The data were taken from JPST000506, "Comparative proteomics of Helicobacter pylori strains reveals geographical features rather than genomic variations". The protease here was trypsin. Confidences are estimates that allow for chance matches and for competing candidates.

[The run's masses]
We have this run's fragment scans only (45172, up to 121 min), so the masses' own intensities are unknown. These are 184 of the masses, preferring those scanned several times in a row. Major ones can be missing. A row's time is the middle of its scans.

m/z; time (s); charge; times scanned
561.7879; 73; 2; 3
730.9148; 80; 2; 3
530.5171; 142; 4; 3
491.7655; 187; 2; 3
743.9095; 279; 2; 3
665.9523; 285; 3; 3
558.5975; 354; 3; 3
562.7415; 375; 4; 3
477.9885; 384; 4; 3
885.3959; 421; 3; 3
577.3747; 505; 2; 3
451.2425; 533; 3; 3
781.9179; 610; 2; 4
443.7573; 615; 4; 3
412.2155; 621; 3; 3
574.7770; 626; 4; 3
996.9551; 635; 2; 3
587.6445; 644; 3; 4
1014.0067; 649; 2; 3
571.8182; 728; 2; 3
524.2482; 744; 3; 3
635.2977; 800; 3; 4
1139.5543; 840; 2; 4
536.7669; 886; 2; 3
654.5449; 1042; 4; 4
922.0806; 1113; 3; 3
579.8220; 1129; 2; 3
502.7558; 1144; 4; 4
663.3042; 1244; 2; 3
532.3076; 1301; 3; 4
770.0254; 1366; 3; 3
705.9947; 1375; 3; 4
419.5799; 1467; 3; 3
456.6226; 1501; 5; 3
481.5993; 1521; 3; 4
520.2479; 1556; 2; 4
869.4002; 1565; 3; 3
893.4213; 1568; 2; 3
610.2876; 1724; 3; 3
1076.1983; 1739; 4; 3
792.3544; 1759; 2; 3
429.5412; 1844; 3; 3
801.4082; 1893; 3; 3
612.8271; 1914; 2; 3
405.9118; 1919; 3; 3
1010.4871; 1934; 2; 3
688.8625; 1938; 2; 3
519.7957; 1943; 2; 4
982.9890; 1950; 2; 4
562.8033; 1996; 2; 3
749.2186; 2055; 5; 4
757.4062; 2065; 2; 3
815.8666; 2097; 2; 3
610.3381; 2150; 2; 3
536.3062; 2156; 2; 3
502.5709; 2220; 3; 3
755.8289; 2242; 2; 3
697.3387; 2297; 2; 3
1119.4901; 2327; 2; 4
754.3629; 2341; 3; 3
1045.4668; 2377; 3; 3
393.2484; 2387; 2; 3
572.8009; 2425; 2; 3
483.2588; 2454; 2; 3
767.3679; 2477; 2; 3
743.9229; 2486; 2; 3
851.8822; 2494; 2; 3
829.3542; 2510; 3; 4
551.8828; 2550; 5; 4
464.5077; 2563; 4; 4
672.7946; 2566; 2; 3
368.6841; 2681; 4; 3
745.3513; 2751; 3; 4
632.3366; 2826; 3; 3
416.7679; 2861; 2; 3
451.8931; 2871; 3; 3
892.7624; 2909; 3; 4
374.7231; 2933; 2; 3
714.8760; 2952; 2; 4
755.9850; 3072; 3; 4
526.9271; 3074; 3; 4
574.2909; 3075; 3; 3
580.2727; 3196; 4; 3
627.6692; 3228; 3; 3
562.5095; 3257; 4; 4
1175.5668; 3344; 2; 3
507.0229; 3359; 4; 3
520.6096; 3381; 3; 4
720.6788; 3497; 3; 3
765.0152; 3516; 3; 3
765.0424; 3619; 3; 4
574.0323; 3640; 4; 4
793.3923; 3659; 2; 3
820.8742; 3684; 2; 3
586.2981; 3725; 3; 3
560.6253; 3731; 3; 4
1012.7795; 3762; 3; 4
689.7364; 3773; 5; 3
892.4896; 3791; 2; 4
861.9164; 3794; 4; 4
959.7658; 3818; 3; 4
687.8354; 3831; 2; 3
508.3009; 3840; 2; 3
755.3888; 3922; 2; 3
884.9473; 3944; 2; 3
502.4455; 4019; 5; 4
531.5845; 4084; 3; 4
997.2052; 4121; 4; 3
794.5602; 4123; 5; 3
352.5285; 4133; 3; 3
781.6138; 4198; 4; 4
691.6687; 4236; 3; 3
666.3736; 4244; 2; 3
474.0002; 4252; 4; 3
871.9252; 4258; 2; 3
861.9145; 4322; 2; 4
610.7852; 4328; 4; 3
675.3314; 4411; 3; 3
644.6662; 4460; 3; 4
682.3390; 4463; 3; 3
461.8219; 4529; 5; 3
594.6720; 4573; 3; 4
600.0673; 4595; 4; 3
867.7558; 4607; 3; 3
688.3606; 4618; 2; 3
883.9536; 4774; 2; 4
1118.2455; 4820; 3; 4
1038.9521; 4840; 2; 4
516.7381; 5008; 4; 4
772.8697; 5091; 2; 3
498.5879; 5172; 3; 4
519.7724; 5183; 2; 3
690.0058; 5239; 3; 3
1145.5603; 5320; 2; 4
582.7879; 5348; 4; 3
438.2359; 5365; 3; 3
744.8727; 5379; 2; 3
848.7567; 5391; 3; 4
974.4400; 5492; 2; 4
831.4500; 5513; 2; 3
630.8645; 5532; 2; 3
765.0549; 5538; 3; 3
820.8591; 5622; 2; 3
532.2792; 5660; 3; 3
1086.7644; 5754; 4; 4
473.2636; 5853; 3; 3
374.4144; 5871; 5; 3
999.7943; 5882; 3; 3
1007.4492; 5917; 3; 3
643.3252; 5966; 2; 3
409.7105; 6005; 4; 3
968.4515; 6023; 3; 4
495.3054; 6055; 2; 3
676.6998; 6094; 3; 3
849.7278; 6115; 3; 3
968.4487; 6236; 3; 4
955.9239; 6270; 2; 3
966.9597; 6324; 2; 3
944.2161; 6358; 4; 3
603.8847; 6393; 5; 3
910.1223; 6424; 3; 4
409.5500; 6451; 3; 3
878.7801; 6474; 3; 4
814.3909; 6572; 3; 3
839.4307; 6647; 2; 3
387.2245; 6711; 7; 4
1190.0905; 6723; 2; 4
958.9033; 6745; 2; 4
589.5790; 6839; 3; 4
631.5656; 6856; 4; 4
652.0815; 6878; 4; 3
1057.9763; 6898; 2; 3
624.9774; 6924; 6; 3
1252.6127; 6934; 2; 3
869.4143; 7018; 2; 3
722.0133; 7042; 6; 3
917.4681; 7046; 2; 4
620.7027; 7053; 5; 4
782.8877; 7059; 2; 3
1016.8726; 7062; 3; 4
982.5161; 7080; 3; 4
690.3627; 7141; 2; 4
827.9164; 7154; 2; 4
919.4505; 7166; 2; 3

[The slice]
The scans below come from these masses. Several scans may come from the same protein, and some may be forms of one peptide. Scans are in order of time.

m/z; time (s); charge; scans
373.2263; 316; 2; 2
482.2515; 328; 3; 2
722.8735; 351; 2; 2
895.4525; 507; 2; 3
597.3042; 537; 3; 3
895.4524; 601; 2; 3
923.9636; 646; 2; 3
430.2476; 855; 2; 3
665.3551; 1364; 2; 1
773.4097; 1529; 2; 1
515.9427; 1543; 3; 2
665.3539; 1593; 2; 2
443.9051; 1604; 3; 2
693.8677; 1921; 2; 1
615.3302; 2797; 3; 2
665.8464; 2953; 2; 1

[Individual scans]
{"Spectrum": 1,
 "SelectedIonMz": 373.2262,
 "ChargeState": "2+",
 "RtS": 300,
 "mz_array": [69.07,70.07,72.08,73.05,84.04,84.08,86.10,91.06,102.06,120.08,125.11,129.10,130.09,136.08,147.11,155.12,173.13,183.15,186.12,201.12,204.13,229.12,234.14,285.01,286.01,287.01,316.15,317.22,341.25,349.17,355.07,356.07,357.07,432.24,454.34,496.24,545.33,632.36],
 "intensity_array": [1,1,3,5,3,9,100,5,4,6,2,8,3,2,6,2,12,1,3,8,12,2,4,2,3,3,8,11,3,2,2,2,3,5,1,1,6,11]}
Best candidate: LSLDLGK (confident, 98%)
From: Cag pathogenicity island protein (cagA, Q9RF16)
Identified fragments:
147.11 → y(1)
204.13 → y(2)
317.22 → y(3)
432.24 → y(4)
545.33 → y(5)
632.36 → y(6)
201.12 → b(2)
129.10 → y(1)-H2O
130.09 → y(1)-NH3
186.12 → y(2)-H2O
173.13 → a(2)
229.12 → internal LD
316.15 → internal SLD
84.08 → imm. K-NH3
86.10 → imm. L/I

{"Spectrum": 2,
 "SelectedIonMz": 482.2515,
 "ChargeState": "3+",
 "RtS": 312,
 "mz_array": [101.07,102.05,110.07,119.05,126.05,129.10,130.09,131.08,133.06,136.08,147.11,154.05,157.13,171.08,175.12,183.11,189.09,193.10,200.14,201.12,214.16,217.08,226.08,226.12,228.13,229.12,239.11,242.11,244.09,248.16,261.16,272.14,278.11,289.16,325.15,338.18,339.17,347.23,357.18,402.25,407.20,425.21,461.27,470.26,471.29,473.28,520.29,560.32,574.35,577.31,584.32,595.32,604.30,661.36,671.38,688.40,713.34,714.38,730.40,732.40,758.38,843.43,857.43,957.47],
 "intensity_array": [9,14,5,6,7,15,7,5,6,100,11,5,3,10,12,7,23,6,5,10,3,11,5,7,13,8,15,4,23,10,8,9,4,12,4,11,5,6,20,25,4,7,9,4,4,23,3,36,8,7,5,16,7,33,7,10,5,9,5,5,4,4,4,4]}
Best candidate: IDQLNEATSAINR (confident, 99%)
From: Cag pathogenicity island protein (cagA, Q9RF16)
Identified fragments:
175.12 → y(1)
289.16 → y(2)
402.25 → y(3)
473.28 → y(4)
560.32 → y(5)
661.36 → y(6)
732.40 → y(7)
229.12 → b(2)
357.18 → b(3)
470.26 → b(4)
713.34 → b(6)
272.14 → y(2)-NH3
843.43 → y(8)-H2O
957.47 → y(9)-H2O
339.17 → b(3)-H2O
201.12 → a(2)
101.07 → imm. Q
102.05 → imm. E
Likely interfering peptide: THVSLGYNLNVTK [z=3] - y(1) 147.11, b(2) 239.11, y(2) 248.16, b(3) 338.18, y(3) 347.23, b(4) 425.21, y(4) 461.27, y(5) 574.35, b(6) 595.32, y(6) 688.40, b(7) 758.38

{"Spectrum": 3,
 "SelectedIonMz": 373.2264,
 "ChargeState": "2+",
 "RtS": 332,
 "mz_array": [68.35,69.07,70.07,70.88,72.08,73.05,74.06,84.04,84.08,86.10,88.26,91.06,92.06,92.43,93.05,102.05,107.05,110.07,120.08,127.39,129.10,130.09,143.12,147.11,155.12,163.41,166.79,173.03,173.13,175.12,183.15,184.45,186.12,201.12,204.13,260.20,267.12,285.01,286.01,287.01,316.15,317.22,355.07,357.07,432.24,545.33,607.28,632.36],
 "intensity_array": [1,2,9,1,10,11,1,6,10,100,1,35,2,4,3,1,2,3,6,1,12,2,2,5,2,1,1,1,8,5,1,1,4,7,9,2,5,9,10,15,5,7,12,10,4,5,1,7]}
Same precursor as scan 1. Shared peaks include scan 1's b(2), y(1), y(2), y(3), y(4), y(5) and y(6).
Best candidate: LSLDLGK (fairly confident, 95%)
From: Cag pathogenicity island protein (cagA, Q9RF16)
Identified fragments:
147.11 → y(1)
204.13 → y(2)
317.22 → y(3)
432.24 → y(4)
545.33 → y(5)
632.36 → y(6)
201.12 → b(2)
129.10 → y(1)-H2O
130.09 → y(1)-NH3
186.12 → y(2)-H2O
173.13 → a(2)
316.15 → internal SLD
84.08 → imm. K-NH3
86.10 → imm. L/I

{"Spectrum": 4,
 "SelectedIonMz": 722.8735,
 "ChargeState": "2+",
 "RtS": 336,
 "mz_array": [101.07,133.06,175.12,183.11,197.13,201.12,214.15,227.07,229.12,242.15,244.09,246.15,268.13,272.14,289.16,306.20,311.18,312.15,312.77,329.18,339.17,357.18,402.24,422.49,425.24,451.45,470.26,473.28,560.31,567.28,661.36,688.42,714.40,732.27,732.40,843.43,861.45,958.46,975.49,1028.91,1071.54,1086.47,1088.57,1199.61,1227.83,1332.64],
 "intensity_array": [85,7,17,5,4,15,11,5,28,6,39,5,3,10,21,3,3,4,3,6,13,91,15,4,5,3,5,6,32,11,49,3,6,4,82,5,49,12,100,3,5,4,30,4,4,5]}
Same neutral mass as scan 2, at another charge and at about the same time. The peaks in common include that scan's b(4), y(1), y(2), y(3), y(4), y(5), y(6) and y(7).
Best candidate: IDQLNEATSAINR (confident, 99%)
From: Cag pathogenicity island protein (cagA, Q9RF16)
Identified fragments:
175.12 → y(1)
289.16 → y(2)
402.24 → y(3)
473.28 → y(4)
560.31 → y(5)
661.36 → y(6)
732.40 → y(7)
861.45 → y(8)
975.49 → y(9)
1088.57 → y(10)
229.12 → b(2)
357.18 → b(3)
470.26 → b(4)
272.14 → y(2)-NH3
714.40 → y(7)-H2O
843.43 → y(8)-H2O
958.46 → y(9)-NH3
1071.54 → y(10)-NH3
1199.61 → y(11)-NH3
339.17 → b(3)-H2O
567.28 → b(5)-NH3
201.12 → a(2)
329.18 → a(3)
214.15 → internal QL-CO
242.15 → internal QL
244.09 → internal DQ
101.07 → imm. Q

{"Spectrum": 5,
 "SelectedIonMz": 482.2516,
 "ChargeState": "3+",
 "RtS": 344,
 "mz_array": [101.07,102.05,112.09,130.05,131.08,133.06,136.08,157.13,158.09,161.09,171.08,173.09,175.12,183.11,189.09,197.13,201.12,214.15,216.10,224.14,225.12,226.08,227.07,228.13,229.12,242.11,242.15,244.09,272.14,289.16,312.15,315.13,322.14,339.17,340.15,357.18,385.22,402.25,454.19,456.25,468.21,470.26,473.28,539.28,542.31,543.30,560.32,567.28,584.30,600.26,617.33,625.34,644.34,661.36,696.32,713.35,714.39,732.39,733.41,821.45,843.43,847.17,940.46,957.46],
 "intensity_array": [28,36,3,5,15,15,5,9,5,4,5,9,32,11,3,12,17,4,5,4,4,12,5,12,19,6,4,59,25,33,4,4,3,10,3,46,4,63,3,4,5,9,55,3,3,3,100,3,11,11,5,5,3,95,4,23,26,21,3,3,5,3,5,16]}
The same precursor as scan 2. The peaks in common include that scan's b(6), y(1), y(2), y(3), y(4), y(5), y(6) and y(7).
Best candidate: IDQLNEATSAINR (confident, 99%)
From: Cag pathogenicity island protein (cagA, Q9RF16)
Identified fragments:
175.12 → y(1)
289.16 → y(2)
402.25 → y(3)
473.28 → y(4)
560.32 → y(5)
661.36 → y(6)
732.39 → y(7)
229.12 → b(2)
357.18 → b(3)
470.26 → b(4)
584.30 → b(5)
713.35 → b(6)
158.09 → y(1)-NH3
272.14 → y(2)-NH3
385.22 → y(3)-NH3
456.25 → y(4)-NH3
542.31 → y(5)-H2O
644.34 → y(6)-NH3
714.39 → y(7)-H2O
843.43 → y(8)-H2O
339.17 → b(3)-H2O
340.15 → b(3)-NH3
567.28 → b(5)-NH3
696.32 → b(6)-NH3
201.12 → a(2)
161.09 → internal TS-CO
171.08 → internal TS-H2O
173.09 → internal AT
189.09 → internal TS
214.15 → internal QL-CO
216.10 → internal DQ-CO
228.13 → internal LN
242.15 → internal QL
244.09 → internal DQ
315.13 → internal NEA
101.07 → imm. Q
102.05 → imm. E
112.09 → imm. R-NH3

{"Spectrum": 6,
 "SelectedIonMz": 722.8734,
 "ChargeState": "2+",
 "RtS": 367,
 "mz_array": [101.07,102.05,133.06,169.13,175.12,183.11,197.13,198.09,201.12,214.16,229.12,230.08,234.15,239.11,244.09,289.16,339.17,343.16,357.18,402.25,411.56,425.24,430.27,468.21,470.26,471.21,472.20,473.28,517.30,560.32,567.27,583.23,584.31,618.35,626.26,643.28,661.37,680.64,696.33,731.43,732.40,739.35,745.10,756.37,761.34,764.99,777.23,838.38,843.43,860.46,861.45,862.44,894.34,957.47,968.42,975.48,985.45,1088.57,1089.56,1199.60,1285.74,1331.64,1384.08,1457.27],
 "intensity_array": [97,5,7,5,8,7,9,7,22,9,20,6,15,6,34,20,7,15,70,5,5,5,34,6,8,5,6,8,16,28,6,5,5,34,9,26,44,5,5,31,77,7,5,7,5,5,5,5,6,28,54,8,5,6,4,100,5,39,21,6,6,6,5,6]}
Same precursor as scan 4. Shared peaks include that scan's y(3), y(4), y(5), y(6), y(7), y(8), y(9) and y(10).
Best candidate: IDQLNEATSAINR (confident, 99%)
From: Cag pathogenicity island protein (cagA, Q9RF16)
Identified fragments:
175.12 → y(1)
289.16 → y(2)
402.25 → y(3)
473.28 → y(4)
560.32 → y(5)
661.37 → y(6)
732.40 → y(7)
861.45 → y(8)
975.48 → y(9)
1088.57 → y(10)
1331.64 → y(12)
229.12 → b(2)
357.18 → b(3)
470.26 → b(4)
843.43 → y(8)-H2O
957.47 → y(9)-H2O
1199.60 → y(11)-NH3
339.17 → b(3)-H2O
567.27 → b(5)-NH3
201.12 → a(2)
244.09 → internal DQ
101.07 → imm. Q
102.05 → imm. E

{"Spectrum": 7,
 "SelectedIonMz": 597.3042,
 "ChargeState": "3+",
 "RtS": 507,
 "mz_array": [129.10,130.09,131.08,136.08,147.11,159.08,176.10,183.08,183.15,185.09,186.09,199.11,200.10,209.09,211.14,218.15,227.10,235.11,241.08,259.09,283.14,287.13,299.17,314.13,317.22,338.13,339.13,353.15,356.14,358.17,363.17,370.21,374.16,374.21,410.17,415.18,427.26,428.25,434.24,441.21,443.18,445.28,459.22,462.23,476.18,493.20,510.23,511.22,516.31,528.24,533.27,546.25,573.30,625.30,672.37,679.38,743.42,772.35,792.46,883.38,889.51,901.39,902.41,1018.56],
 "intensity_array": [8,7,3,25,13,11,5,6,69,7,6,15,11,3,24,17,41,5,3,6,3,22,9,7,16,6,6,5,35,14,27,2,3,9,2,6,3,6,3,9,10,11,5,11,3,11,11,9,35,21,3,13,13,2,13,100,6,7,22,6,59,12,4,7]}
Best candidate: TGQATSPEEPIYAQVAK (leaning, 75%); else TGQTASPEEPIYAQVAK (doubtful, 25%)
The fragments do not clearly separate these candidates.
From: Cag pathogenicity island protein (cagA, Q9RF16), if the peptide is right
Identified fragments, assuming the first:
147.11 → y(1)
218.15 → y(2)
317.22 → y(3)
516.31 → y(5)
679.38 → y(6)
792.46 → y(7)
889.51 → y(8)
1018.56 → y(9)
159.08 → b(2)
287.13 → b(3)
358.17 → b(4)
459.22 → b(5)
546.25 → b(6)
772.35 → b(8)
901.39 → b(9)
129.10 → y(1)-H2O
130.09 → y(1)-NH3
427.26 → y(4)-H2O
428.25 → y(4)-NH3
441.21 → b(5)-H2O
528.24 → b(6)-H2O
625.30 → b(7)-H2O
883.38 → b(9)-H2O
131.08 → a(2)
183.15 → internal PI-CO
185.09 → internal SP
186.09 → internal GQ
199.11 → internal PE-CO
200.10 → internal QA
209.09 → internal PE-H2O
211.14 → internal PI
227.10 → internal PE
235.11 → internal YA
241.08 → internal EE-H2O
259.09 → internal EE
299.17 → internal AQV
314.13 → internal SPE
338.13 → internal PEE-H2O
356.14 → internal PEE
363.17 → internal YAQ
370.21 → internal AQVA
374.21 → internal PIY
415.18 → internal TSPE
443.18 → internal SPEE
462.23 → internal YAQV
573.30 → internal PIYAQ
672.37 → internal PIYAQV
136.08 → imm. Y

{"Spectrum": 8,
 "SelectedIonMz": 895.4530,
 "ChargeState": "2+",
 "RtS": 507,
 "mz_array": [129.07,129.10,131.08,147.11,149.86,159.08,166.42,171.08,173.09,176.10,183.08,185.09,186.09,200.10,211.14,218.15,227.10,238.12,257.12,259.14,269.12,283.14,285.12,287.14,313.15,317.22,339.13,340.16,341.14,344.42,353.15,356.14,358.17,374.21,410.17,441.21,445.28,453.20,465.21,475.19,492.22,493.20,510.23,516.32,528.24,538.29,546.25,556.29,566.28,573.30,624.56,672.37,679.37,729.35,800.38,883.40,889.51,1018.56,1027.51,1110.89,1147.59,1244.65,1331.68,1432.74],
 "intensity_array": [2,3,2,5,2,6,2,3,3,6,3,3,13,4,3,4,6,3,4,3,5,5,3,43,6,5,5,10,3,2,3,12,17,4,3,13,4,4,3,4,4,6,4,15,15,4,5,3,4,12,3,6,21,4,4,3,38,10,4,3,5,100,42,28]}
Best candidate: TGQATSPEEPIYAQVAK (confident, 99%)
From: Cag pathogenicity island protein (cagA, Q9RF16)
Identified fragments:
147.11 → y(1)
218.15 → y(2)
317.22 → y(3)
445.28 → y(4)
516.32 → y(5)
679.37 → y(6)
889.51 → y(8)
1018.56 → y(9)
1244.65 → y(11)
1331.68 → y(12)
1432.74 → y(13)
159.08 → b(2)
287.14 → b(3)
358.17 → b(4)
546.25 → b(6)
129.10 → y(1)-H2O
269.12 → b(3)-H2O
340.16 → b(4)-H2O
341.14 → b(4)-NH3
441.21 → b(5)-H2O
528.24 → b(6)-H2O
131.08 → a(2)
259.14 → a(3)
173.09 → internal AT
185.09 → internal SP
186.09 → internal GQ
200.10 → internal QA
211.14 → internal PI
227.10 → internal PE
257.12 → internal GQA
356.14 → internal PEE
374.21 → internal PIY
453.20 → internal PEEP
566.28 → internal PEEPI
573.30 → internal PIYAQ
672.37 → internal PIYAQV
729.35 → internal PEEPIY

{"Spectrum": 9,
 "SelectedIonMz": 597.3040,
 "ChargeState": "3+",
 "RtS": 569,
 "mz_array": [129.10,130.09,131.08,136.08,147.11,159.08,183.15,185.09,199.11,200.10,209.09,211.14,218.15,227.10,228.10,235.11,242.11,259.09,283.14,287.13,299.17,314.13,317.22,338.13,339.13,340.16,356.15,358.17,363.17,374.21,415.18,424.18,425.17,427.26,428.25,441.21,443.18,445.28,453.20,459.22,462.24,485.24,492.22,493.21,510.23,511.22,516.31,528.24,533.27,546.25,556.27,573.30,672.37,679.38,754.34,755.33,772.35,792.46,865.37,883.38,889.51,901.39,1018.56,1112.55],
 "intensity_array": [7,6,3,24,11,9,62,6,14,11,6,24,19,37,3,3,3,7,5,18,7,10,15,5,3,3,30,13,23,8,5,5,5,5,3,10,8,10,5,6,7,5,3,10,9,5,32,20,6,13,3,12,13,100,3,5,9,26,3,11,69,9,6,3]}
The same neutral mass as scan 8, at another charge. The peaks in common include that scan's y(1), y(2), y(3), y(4), y(5), y(6), y(8) and y(9).
Best candidate: TGQATSPEEPIYAQVAK (confident, 99%)
From: Cag pathogenicity island protein (cagA, Q9RF16)
Identified fragments:
147.11 → y(1)
218.15 → y(2)
317.22 → y(3)
445.28 → y(4)
516.31 → y(5)
679.38 → y(6)
792.46 → y(7)
889.51 → y(8)
1018.56 → y(9)
159.08 → b(2)
287.13 → b(3)
358.17 → b(4)
459.22 → b(5)
546.25 → b(6)
772.35 → b(8)
901.39 → b(9)
129.10 → y(1)-H2O
130.09 → y(1)-NH3
427.26 → y(4)-H2O
428.25 → y(4)-NH3
340.16 → b(4)-H2O
441.21 → b(5)-H2O
528.24 → b(6)-H2O
754.34 → b(8)-H2O
883.38 → b(9)-H2O
131.08 → a(2)
183.15 → internal PI-CO
185.09 → internal SP
199.11 → internal PE-CO
200.10 → internal QA
209.09 → internal PE-H2O
211.14 → internal PI
227.10 → internal PE
235.11 → internal YA
259.09 → internal EE
299.17 → internal AQV
314.13 → internal SPE
338.13 → internal PEE-H2O
356.15 → internal PEE
363.17 → internal YAQ
374.21 → internal PIY
415.18 → internal TSPE
443.18 → internal SPEE
453.20 → internal PEEP
462.24 → internal YAQV
573.30 → internal PIYAQ
672.37 → internal PIYAQV
136.08 → imm. Y

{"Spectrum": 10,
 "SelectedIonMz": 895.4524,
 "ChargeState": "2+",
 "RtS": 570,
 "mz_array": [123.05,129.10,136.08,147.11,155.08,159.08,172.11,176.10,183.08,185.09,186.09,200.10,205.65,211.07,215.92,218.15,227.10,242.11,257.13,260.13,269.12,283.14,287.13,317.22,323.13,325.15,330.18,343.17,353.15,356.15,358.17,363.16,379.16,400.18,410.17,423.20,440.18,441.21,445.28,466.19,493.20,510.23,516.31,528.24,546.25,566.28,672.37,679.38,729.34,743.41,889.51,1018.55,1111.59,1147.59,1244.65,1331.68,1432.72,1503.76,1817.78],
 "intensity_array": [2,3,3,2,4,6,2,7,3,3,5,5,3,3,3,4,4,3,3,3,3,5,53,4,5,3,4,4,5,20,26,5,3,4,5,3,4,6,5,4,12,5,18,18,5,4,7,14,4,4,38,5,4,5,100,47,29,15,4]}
The same neutral mass as scan 9, in a different charge state and at about the same time. The peaks in common include that scan's y(1), y(2), y(3), y(4), y(5), y(6), y(8) and y(9).
Best candidate: TGQATSPEEPIYAQVAK (confident, 99%)
From: Cag pathogenicity island protein (cagA, Q9RF16)
Identified fragments:
147.11 → y(1)
218.15 → y(2)
317.22 → y(3)
445.28 → y(4)
516.31 → y(5)
679.38 → y(6)
889.51 → y(8)
1018.55 → y(9)
1147.59 → y(10)
1244.65 → y(11)
1331.68 → y(12)
1432.72 → y(13)
1503.76 → y(14)
159.08 → b(2)
287.13 → b(3)
358.17 → b(4)
546.25 → b(6)
129.10 → y(1)-H2O
269.12 → b(3)-H2O
441.21 → b(5)-H2O
528.24 → b(6)-H2O
330.18 → a(4)
172.11 → internal QA-CO
185.09 → internal SP
186.09 → internal GQ
200.10 → internal QA
227.10 → internal PE
257.13 → internal GQA
356.15 → internal PEE
363.16 → internal YAQ
566.28 → internal PEEPI
672.37 → internal PIYAQV
729.34 → internal PEEPIY
136.08 → imm. Y

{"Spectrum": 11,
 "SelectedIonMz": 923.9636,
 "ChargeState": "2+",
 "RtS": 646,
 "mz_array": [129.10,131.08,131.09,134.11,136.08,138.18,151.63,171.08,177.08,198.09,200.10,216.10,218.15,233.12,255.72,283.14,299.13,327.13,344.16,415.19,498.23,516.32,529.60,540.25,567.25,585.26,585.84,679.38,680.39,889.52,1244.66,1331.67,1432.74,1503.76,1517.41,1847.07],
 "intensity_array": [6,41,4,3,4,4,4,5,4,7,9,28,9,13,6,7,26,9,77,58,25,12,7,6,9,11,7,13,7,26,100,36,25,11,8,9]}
Against scan 8, this peptide measures about 57.02 Da heavier. Recurring here: scan 8's y(2), y(5), y(6), y(8), y(11), y(12) and y(13). Moved by the same mass: scan 8's b(2) to 216.10, b(3) to 344.16, b(4) to 415.19.
Best candidate: [Carbamidomethyl]-TGQATSPEEPIYAQVAK (leaning, 70%)
From: Cag pathogenicity island protein (cagA, Q9RF16), if the peptide is right
Identified fragments:
218.15 → y(2)
516.32 → y(5)
679.38 → y(6)
889.52 → y(8)
1244.66 → y(11)
1331.67 → y(12)
1432.74 → y(13)
1503.76 → y(14)
216.10 → b(2)
344.16 → b(3)
415.19 → b(4)
129.10 → y(1)-H2O
198.09 → b(2)-H2O
327.13 → b(3)-NH3
498.23 → b(5)-H2O
585.26 → b(6)-H2O
131.08 → a(1)
200.10 → internal QA
136.08 → imm. Y

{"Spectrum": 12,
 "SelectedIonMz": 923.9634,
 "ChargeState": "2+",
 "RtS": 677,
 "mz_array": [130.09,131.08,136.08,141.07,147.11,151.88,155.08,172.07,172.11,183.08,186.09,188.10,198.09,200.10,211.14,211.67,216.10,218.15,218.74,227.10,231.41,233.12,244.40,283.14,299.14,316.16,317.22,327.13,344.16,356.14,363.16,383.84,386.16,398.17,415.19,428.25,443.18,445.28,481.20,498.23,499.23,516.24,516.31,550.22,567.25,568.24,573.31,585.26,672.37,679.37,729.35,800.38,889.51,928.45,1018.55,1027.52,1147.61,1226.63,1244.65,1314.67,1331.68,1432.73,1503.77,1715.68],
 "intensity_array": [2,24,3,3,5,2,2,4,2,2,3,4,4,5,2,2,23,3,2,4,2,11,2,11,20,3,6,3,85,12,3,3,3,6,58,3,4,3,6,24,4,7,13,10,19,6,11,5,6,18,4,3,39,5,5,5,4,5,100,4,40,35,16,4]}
Against scan 8, this peptide measures about 57.02 Da heavier. Recurring here: that scan's y(4), y(5), y(6), y(8), y(9), y(11), y(12) and y(13). Shifted by that mass: scan 8's b(2) to 216.10, b(3) to 344.16, b(4) to 415.19.
Best candidate: [Carbamidomethyl]-TGQATSPEEPIYAQVAK (leaning, 75%)
From: Cag pathogenicity island protein (cagA, Q9RF16), if the peptide is right
Identified fragments:
147.11 → y(1)
218.15 → y(2)
317.22 → y(3)
445.28 → y(4)
516.31 → y(5)
679.37 → y(6)
889.51 → y(8)
1018.55 → y(9)
1244.65 → y(11)
1331.68 → y(12)
1432.73 → y(13)
1503.77 → y(14)
216.10 → b(2)
344.16 → b(3)
415.19 → b(4)
516.24 → b(5)
130.09 → y(1)-NH3
428.25 → y(4)-NH3
198.09 → b(2)-H2O
327.13 → b(3)-NH3
398.17 → b(4)-NH3
498.23 → b(5)-H2O
585.26 → b(6)-H2O
131.08 → a(1)
188.10 → a(2)
316.16 → a(3)
172.11 → internal QA-CO
186.09 → internal GQ
200.10 → internal QA
211.14 → internal PI
227.10 → internal PE
356.14 → internal PEE
443.18 → internal SPEE
573.31 → internal PIYAQ
672.37 → internal PIYAQV
729.35 → internal PEEPIY
136.08 → imm. Y

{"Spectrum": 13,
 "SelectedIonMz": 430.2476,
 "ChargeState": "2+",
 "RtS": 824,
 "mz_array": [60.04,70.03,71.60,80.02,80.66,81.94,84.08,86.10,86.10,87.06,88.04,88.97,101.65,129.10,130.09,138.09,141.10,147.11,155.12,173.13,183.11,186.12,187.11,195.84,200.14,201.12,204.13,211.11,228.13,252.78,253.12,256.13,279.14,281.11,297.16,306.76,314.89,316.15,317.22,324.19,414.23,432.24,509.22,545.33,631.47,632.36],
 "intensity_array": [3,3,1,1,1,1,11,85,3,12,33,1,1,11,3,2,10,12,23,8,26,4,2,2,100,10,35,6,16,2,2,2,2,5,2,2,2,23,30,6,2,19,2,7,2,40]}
Compared with scan 3, this peptide measures about 114.04 Da heavier. Recurring here: scan 3's y(1), y(2), y(3), y(4), y(5) and y(6).
Best candidate: NLSLDLGK (confident, 99%)
From: Cag pathogenicity island protein (cagA, Q9RF16)
Identified fragments:
147.11 → y(1)
204.13 → y(2)
317.22 → y(3)
432.24 → y(4)
545.33 → y(5)
632.36 → y(6)
228.13 → b(2)
129.10 → y(1)-H2O
130.09 → y(1)-NH3
186.12 → y(2)-H2O
187.11 → y(2)-NH3
414.23 → y(4)-H2O
211.11 → b(2)-NH3
297.16 → b(3)-H2O
87.06 → a(1)
200.14 → a(2)
173.13 → internal LS-CO
183.11 → internal LS-H2O
201.12 → internal LS
316.15 → internal SLD
60.04 → imm. S
84.08 → imm. K-NH3
86.10 → imm. L/I
88.04 → imm. D

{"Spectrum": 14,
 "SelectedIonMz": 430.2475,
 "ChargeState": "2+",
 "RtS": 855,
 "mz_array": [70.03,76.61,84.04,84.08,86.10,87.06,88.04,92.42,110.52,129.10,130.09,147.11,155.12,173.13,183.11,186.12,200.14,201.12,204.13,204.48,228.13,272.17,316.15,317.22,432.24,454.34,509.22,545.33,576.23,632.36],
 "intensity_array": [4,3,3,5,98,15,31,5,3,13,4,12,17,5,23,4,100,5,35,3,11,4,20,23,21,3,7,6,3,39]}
Same precursor as scan 13. Recurring here: that scan's b(2), y(1), y(2), y(3), y(4), y(5) and y(6).
Best candidate: NLSLDLGK (confident, 99%)
From: Cag pathogenicity island protein (cagA, Q9RF16)
Identified fragments:
147.11 → y(1)
204.13 → y(2)
317.22 → y(3)
432.24 → y(4)
545.33 → y(5)
632.36 → y(6)
228.13 → b(2)
129.10 → y(1)-H2O
130.09 → y(1)-NH3
186.12 → y(2)-H2O
87.06 → a(1)
200.14 → a(2)
173.13 → internal LS-CO
183.11 → internal LS-H2O
201.12 → internal LS
316.15 → internal SLD
84.08 → imm. K-NH3
86.10 → imm. L/I
88.04 → imm. D

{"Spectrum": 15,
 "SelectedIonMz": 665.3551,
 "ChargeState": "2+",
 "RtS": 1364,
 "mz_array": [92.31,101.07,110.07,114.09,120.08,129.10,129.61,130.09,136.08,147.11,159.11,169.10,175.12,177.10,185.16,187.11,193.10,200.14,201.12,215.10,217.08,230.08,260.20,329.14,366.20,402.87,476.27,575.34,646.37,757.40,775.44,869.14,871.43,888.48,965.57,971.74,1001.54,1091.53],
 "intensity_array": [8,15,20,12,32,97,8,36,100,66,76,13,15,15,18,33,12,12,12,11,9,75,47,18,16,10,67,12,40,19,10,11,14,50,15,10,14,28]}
Best candidate: VDNLNQAVSEIK (confident, 99%)
From: Cag pathogenicity island protein (cagA, Q9RF16)
Identified fragments:
147.11 → y(1)
260.20 → y(2)
476.27 → y(4)
575.34 → y(5)
646.37 → y(6)
888.48 → y(8)
215.10 → b(2)
329.14 → b(3)
129.10 → y(1)-H2O
130.09 → y(1)-NH3
757.40 → y(7)-NH3
187.11 → a(2)
101.07 → imm. Q

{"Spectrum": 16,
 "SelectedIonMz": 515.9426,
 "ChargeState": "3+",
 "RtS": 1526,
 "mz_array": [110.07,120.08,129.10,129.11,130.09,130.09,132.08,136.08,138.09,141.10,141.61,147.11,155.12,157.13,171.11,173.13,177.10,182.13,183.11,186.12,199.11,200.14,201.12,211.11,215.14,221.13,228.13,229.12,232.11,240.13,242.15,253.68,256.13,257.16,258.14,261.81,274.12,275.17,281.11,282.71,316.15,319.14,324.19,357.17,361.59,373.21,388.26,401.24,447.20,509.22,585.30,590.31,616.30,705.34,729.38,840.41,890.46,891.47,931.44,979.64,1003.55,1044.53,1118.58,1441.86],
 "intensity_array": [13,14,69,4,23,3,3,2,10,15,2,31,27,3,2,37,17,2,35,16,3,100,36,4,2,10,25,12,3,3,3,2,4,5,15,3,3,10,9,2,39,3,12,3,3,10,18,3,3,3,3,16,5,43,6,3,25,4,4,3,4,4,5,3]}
Against scan 13, this peptide measures about 686.33 Da heavier. The peaks in common include that scan's b(2) and y(1). Shifted by that mass: scan 13's y(2) to 890.46 (y(8) here), y(3) to 1003.55 (y(9) here), y(4) to 1118.58 (y(10) here).
Best candidate: NLSLDLGKN[Deamidated]SDLQK (confident, 99%)
From: Cag pathogenicity island protein (cagA, Q9RF16)
Identified fragments:
147.11 → y(1)
275.17 → y(2)
138.09 → y(2)++
388.26 → y(3)
590.31 → y(5)
705.34 → y(6)
890.46 → y(8)
1003.55 → y(9)
1118.58 → y(10)
228.13 → b(2)
129.10 → y(1)-H2O
130.09 → y(1)-NH3
257.16 → y(2)-H2O
258.14 → y(2)-NH3
211.11 → b(2)-NH3
200.14 → a(2)
171.11 → internal LG
173.13 → internal LS-CO
183.11 → internal LS-H2O
186.12 → internal GK
201.12 → internal LS
229.12 → internal LD
242.15 → internal LQ
316.15 → internal SLD

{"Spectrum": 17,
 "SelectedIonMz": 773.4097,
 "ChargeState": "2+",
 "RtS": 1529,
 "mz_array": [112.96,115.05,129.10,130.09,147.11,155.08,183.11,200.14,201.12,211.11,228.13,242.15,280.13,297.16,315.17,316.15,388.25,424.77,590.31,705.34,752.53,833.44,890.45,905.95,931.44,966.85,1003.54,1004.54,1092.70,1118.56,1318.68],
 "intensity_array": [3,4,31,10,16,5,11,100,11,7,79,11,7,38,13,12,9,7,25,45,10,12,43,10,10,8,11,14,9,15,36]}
Same neutral mass as scan 16, at another charge and at about the same time. Recurring here: that scan's b(2), y(1), y(3), y(5), y(6), y(8), y(9) and y(10).
Best candidate: NLSLDLGKN[Deamidated]SDLQK (confident, 98%)
From: Cag pathogenicity island protein (cagA, Q9RF16)
Identified fragments:
147.11 → y(1)
388.25 → y(3)
590.31 → y(5)
705.34 → y(6)
833.44 → y(7)
890.45 → y(8)
1003.54 → y(9)
1118.56 → y(10)
1318.68 → y(12)
228.13 → b(2)
315.17 → b(3)
129.10 → y(1)-H2O
130.09 → y(1)-NH3
211.11 → b(2)-NH3
297.16 → b(3)-H2O
200.14 → a(2)
183.11 → internal LS-H2O
201.12 → internal LS
242.15 → internal LQ
316.15 → internal SLD

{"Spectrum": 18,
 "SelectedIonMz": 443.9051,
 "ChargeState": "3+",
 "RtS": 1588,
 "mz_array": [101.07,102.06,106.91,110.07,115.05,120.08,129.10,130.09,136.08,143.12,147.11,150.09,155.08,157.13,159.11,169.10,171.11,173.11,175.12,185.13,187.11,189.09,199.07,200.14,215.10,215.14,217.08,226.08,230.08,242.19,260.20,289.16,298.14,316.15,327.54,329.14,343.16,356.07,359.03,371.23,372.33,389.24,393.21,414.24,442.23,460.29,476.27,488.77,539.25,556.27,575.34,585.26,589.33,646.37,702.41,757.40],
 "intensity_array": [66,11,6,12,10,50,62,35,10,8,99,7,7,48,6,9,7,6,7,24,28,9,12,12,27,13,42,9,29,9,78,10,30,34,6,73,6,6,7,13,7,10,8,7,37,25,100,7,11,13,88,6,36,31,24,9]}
Same neutral mass as scan 15, in a different charge state, but 4 min later. Shared peaks include scan 15's b(2), b(3), y(1), y(2), y(4), y(5) and y(6).
Best candidate: VDNLNQAVSEIK (confident, 99%)
From: Cag pathogenicity island protein (cagA, Q9RF16)
Identified fragments:
147.11 → y(1)
260.20 → y(2)
389.24 → y(3)
476.27 → y(4)
575.34 → y(5)
646.37 → y(6)
215.10 → b(2)
329.14 → b(3)
442.23 → b(4)
556.27 → b(5)
129.10 → y(1)-H2O
130.09 → y(1)-NH3
242.19 → y(2)-H2O
371.23 → y(3)-H2O
757.40 → y(7)-NH3
539.25 → b(5)-NH3
187.11 → a(2)
414.24 → a(4)
143.12 → internal AV-CO
171.11 → internal AV
189.09 → internal SE-CO
199.07 → internal SE-H2O
217.08 → internal SE
230.08 → internal DN
298.14 → internal VSE-H2O
316.15 → internal VSE
343.16 → internal DNL
101.07 → imm. Q
102.06 → imm. E

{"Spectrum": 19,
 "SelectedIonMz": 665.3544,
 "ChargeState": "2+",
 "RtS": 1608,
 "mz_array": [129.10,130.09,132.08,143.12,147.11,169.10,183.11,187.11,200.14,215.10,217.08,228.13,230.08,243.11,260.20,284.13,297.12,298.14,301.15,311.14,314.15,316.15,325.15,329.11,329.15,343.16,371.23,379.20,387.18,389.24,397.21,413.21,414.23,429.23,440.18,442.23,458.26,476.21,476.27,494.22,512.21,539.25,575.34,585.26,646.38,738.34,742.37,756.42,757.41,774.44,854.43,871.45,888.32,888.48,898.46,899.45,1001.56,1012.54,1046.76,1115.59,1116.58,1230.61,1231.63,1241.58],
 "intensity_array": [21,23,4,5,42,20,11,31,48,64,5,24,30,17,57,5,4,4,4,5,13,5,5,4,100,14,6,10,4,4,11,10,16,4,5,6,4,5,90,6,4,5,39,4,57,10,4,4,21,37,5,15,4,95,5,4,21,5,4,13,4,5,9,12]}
The same neutral mass as scan 18, in a different charge state and at about the same time. Shared peaks include scan 18's b(3), b(4), y(1), y(2), y(3), y(4), y(5) and y(6).
Best candidate: VDNLNQAVSEIK (confident, 99%)
From: Cag pathogenicity island protein (cagA, Q9RF16)
Identified fragments:
147.11 → y(1)
260.20 → y(2)
389.24 → y(3)
476.27 → y(4)
575.34 → y(5)
646.38 → y(6)
774.44 → y(7)
888.48 → y(8)
1001.56 → y(9)
215.10 → b(2)
329.15 → b(3)
442.23 → b(4)
854.43 → b(8)
129.10 → y(1)-H2O
130.09 → y(1)-NH3
371.23 → y(3)-H2O
458.26 → y(4)-H2O
756.42 → y(7)-H2O
757.41 → y(7)-NH3
871.45 → y(8)-NH3
311.14 → b(3)-H2O
539.25 → b(5)-NH3
738.34 → b(7)-NH3
187.11 → a(2)
301.15 → a(3)
414.23 → a(4)
200.14 → internal NL-CO
217.08 → internal SE
228.13 → internal NL
230.08 → internal DN
243.11 → internal NQ
298.14 → internal VSE-H2O
314.15 → internal NQA
316.15 → internal VSE
343.16 → internal DNL
413.21 → internal NQAV
429.23 → internal VSEI

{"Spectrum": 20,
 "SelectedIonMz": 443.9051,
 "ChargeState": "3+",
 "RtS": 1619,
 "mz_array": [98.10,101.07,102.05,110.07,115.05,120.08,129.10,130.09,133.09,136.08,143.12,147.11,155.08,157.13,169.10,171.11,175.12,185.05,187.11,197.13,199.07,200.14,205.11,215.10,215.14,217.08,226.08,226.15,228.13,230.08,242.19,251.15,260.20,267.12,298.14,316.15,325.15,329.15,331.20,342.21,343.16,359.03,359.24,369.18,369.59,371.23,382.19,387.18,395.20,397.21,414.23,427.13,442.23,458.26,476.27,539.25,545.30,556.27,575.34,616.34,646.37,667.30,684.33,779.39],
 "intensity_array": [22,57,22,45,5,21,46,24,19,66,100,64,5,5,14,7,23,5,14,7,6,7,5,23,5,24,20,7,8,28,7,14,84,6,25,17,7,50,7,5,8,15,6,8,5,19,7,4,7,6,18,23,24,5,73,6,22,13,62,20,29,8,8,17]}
The same precursor as scan 18. Recurring here: scan 18's b(3), b(4), b(5), y(1), y(2), y(4), y(5) and y(6).
Best candidate: VDNLNQAVSEIK (confident, 99%)
From: Cag pathogenicity island protein (cagA, Q9RF16)
Identified fragments:
147.11 → y(1)
260.20 → y(2)
476.27 → y(4)
575.34 → y(5)
646.37 → y(6)
215.10 → b(2)
329.15 → b(3)
442.23 → b(4)
556.27 → b(5)
684.33 → b(6)
129.10 → y(1)-H2O
130.09 → y(1)-NH3
242.19 → y(2)-H2O
371.23 → y(3)-H2O
458.26 → y(4)-H2O
539.25 → b(5)-NH3
667.30 → b(6)-NH3
187.11 → a(2)
414.23 → a(4)
298.14 → internal VSE-H2O
316.15 → internal VSE
343.16 → internal DNL
387.18 → internal AVSE
101.07 → imm. Q
102.05 → imm. E

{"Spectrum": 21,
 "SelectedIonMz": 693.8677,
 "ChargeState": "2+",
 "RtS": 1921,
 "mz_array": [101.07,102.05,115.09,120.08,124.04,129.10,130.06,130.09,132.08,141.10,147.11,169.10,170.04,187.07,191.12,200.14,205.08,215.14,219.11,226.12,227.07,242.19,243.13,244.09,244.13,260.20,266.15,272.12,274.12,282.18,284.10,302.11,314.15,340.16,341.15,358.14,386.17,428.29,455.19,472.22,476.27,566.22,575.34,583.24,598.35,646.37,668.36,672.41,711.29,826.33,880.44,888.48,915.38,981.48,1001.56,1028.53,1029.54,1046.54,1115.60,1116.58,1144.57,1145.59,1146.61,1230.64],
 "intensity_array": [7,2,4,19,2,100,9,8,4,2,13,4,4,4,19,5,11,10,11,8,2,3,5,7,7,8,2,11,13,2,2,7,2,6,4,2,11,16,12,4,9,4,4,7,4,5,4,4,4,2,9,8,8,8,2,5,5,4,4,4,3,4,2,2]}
Against scan 15, this peptide measures about 57.03 Da heavier. Recurring here: that scan's y(1), y(2), y(4), y(5), y(6) and y(8). Moved by the same mass: scan 15's b(2) to 272.12, b(3) to 386.17.
Best candidate: [Carbamidomethyl]-VDNLNQAVSEIK (fairly confident, 85%)
From: Cag pathogenicity island protein (cagA, Q9RF16)
Identified fragments:
147.11 → y(1)
260.20 → y(2)
476.27 → y(4)
575.34 → y(5)
646.37 → y(6)
888.48 → y(8)
1001.56 → y(9)
1115.60 → y(10)
1230.64 → y(11)
272.12 → b(2)
386.17 → b(3)
130.09 → y(1)-NH3
242.19 → y(2)-H2O
129.10 → a(1)
244.13 → a(2)
314.15 → internal NQA
101.07 → imm. Q
102.05 → imm. E

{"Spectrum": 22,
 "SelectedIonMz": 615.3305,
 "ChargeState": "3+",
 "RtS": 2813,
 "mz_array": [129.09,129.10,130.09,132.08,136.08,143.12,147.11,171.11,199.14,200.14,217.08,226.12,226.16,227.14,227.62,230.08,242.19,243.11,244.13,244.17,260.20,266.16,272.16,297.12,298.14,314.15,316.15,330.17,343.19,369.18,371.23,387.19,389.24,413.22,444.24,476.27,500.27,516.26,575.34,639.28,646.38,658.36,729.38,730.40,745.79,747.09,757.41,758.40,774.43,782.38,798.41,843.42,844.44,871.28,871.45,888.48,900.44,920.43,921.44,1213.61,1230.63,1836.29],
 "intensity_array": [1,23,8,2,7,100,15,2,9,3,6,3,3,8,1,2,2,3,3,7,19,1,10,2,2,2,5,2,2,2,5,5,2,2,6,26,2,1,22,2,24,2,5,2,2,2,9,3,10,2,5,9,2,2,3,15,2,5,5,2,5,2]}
Against scan 21, the neutral mass is about 457.25 Da heavier. Recurring here: scan 21's y(1), y(2), y(4), y(5), y(6), y(8) and y(11). Shifted by that mass: scan 21's b(2) to 729.38 (b(6) here), b(3) to 843.42 (b(7) here).
Best candidate: [Carbamidomethyl]-ITDKVDNLNQAVSEIK (fairly confident, 90%)
From: Cag pathogenicity island protein (cagA, Q9RF16)
Identified fragments:
147.11 → y(1)
260.20 → y(2)
389.24 → y(3)
476.27 → y(4)
575.34 → y(5)
646.38 → y(6)
774.43 → y(7)
888.48 → y(8)
1230.63 → y(11)
171.11 → b(1)
272.16 → b(2)
387.19 → b(3)
729.38 → b(6)
843.42 → b(7)
129.10 → y(1)-H2O
130.09 → y(1)-NH3
242.19 → y(2)-H2O
371.23 → y(3)-H2O
757.41 → y(7)-NH3
871.45 → y(8)-NH3
1213.61 → y(11)-NH3
369.18 → b(3)-H2O
143.12 → a(1)
244.17 → a(2)
217.08 → internal TD
230.08 → internal DN
243.11 → internal NQ
244.13 → internal DK
298.14 → internal VSE-H2O
314.15 → internal NQA
316.15 → internal VSE
330.17 → internal SEI
413.22 → internal NQAV
444.24 → internal TDKV

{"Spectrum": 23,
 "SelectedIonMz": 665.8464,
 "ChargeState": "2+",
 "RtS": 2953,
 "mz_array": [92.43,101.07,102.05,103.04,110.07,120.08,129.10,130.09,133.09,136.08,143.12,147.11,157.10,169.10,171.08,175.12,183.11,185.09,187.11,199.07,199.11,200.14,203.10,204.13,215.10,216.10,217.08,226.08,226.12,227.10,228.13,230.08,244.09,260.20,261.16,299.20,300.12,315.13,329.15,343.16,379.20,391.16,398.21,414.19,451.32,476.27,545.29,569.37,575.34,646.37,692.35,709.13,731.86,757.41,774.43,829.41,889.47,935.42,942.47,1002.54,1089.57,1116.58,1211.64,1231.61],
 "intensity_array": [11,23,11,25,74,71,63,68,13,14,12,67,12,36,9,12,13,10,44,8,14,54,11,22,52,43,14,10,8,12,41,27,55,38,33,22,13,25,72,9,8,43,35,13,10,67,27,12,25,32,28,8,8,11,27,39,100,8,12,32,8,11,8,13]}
Against scan 15, the neutral mass is about 0.98 Da heavier. Shared peaks include that scan's b(2), b(3), y(1), y(2), y(4), y(5) and y(6). Shifted by that mass: that scan's y(8) to 889.47.
Best candidate: VDNLN[Deamidated]QAVSEIK (confident, 98%)
From: Cag pathogenicity island protein (cagA, Q9RF16)
Identified fragments:
147.11 → y(1)
260.20 → y(2)
476.27 → y(4)
575.34 → y(5)
646.37 → y(6)
774.43 → y(7)
889.47 → y(8)
1002.54 → y(9)
1116.58 → y(10)
1231.61 → y(11)
215.10 → b(2)
329.15 → b(3)
129.10 → y(1)-H2O
130.09 → y(1)-NH3
757.41 → y(7)-NH3
187.11 → a(2)
315.13 → internal N[Deamidated]QA
343.16 → internal DNL
101.07 → imm. Q
102.05 → imm. E

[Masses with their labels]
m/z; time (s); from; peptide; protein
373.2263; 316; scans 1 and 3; LSLDLGK; cagA
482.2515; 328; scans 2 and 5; IDQLNEATSAINR; cagA
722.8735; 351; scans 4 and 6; IDQLNEATSAINR; cagA
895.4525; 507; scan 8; TGQATSPEEPIYAQVAK; cagA
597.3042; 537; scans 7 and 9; TGQATSPEEPIYAQVAK; cagA
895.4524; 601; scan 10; TGQATSPEEPIYAQVAK; cagA
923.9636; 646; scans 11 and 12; [Carbamidomethyl]-TGQATSPEEPIYAQVAK (uncertain); cagA, if the peptide is right
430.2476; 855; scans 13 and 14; NLSLDLGK; cagA
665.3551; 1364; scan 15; VDNLNQAVSEIK; cagA
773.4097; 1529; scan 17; NLSLDLGKN[Deamidated]SDLQK; cagA
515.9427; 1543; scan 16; NLSLDLGKN[Deamidated]SDLQK; cagA
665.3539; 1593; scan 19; VDNLNQAVSEIK; cagA
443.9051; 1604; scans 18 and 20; VDNLNQAVSEIK; cagA
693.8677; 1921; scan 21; [Carbamidomethyl]-VDNLNQAVSEIK; cagA
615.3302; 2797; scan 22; [Carbamidomethyl]-ITDKVDNLNQAVSEIK; cagA
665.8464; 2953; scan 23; VDNLN[Deamidated]QAVSEIK; cagA

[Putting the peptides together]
- Scans 1, 2, 3, 4, 5, 6, 8, 9, 10, 13, 14, 15, 16, 17, 18, 19, 20, 21, 22 and 23: 7 peptides of Cag pathogenicity island protein (cagA, Q9RF16). These scans cover residues 781-796, 813-826, 891-907 and 913-925 of its 1173 residues. Scans 7, 11 and 12 may belong here too.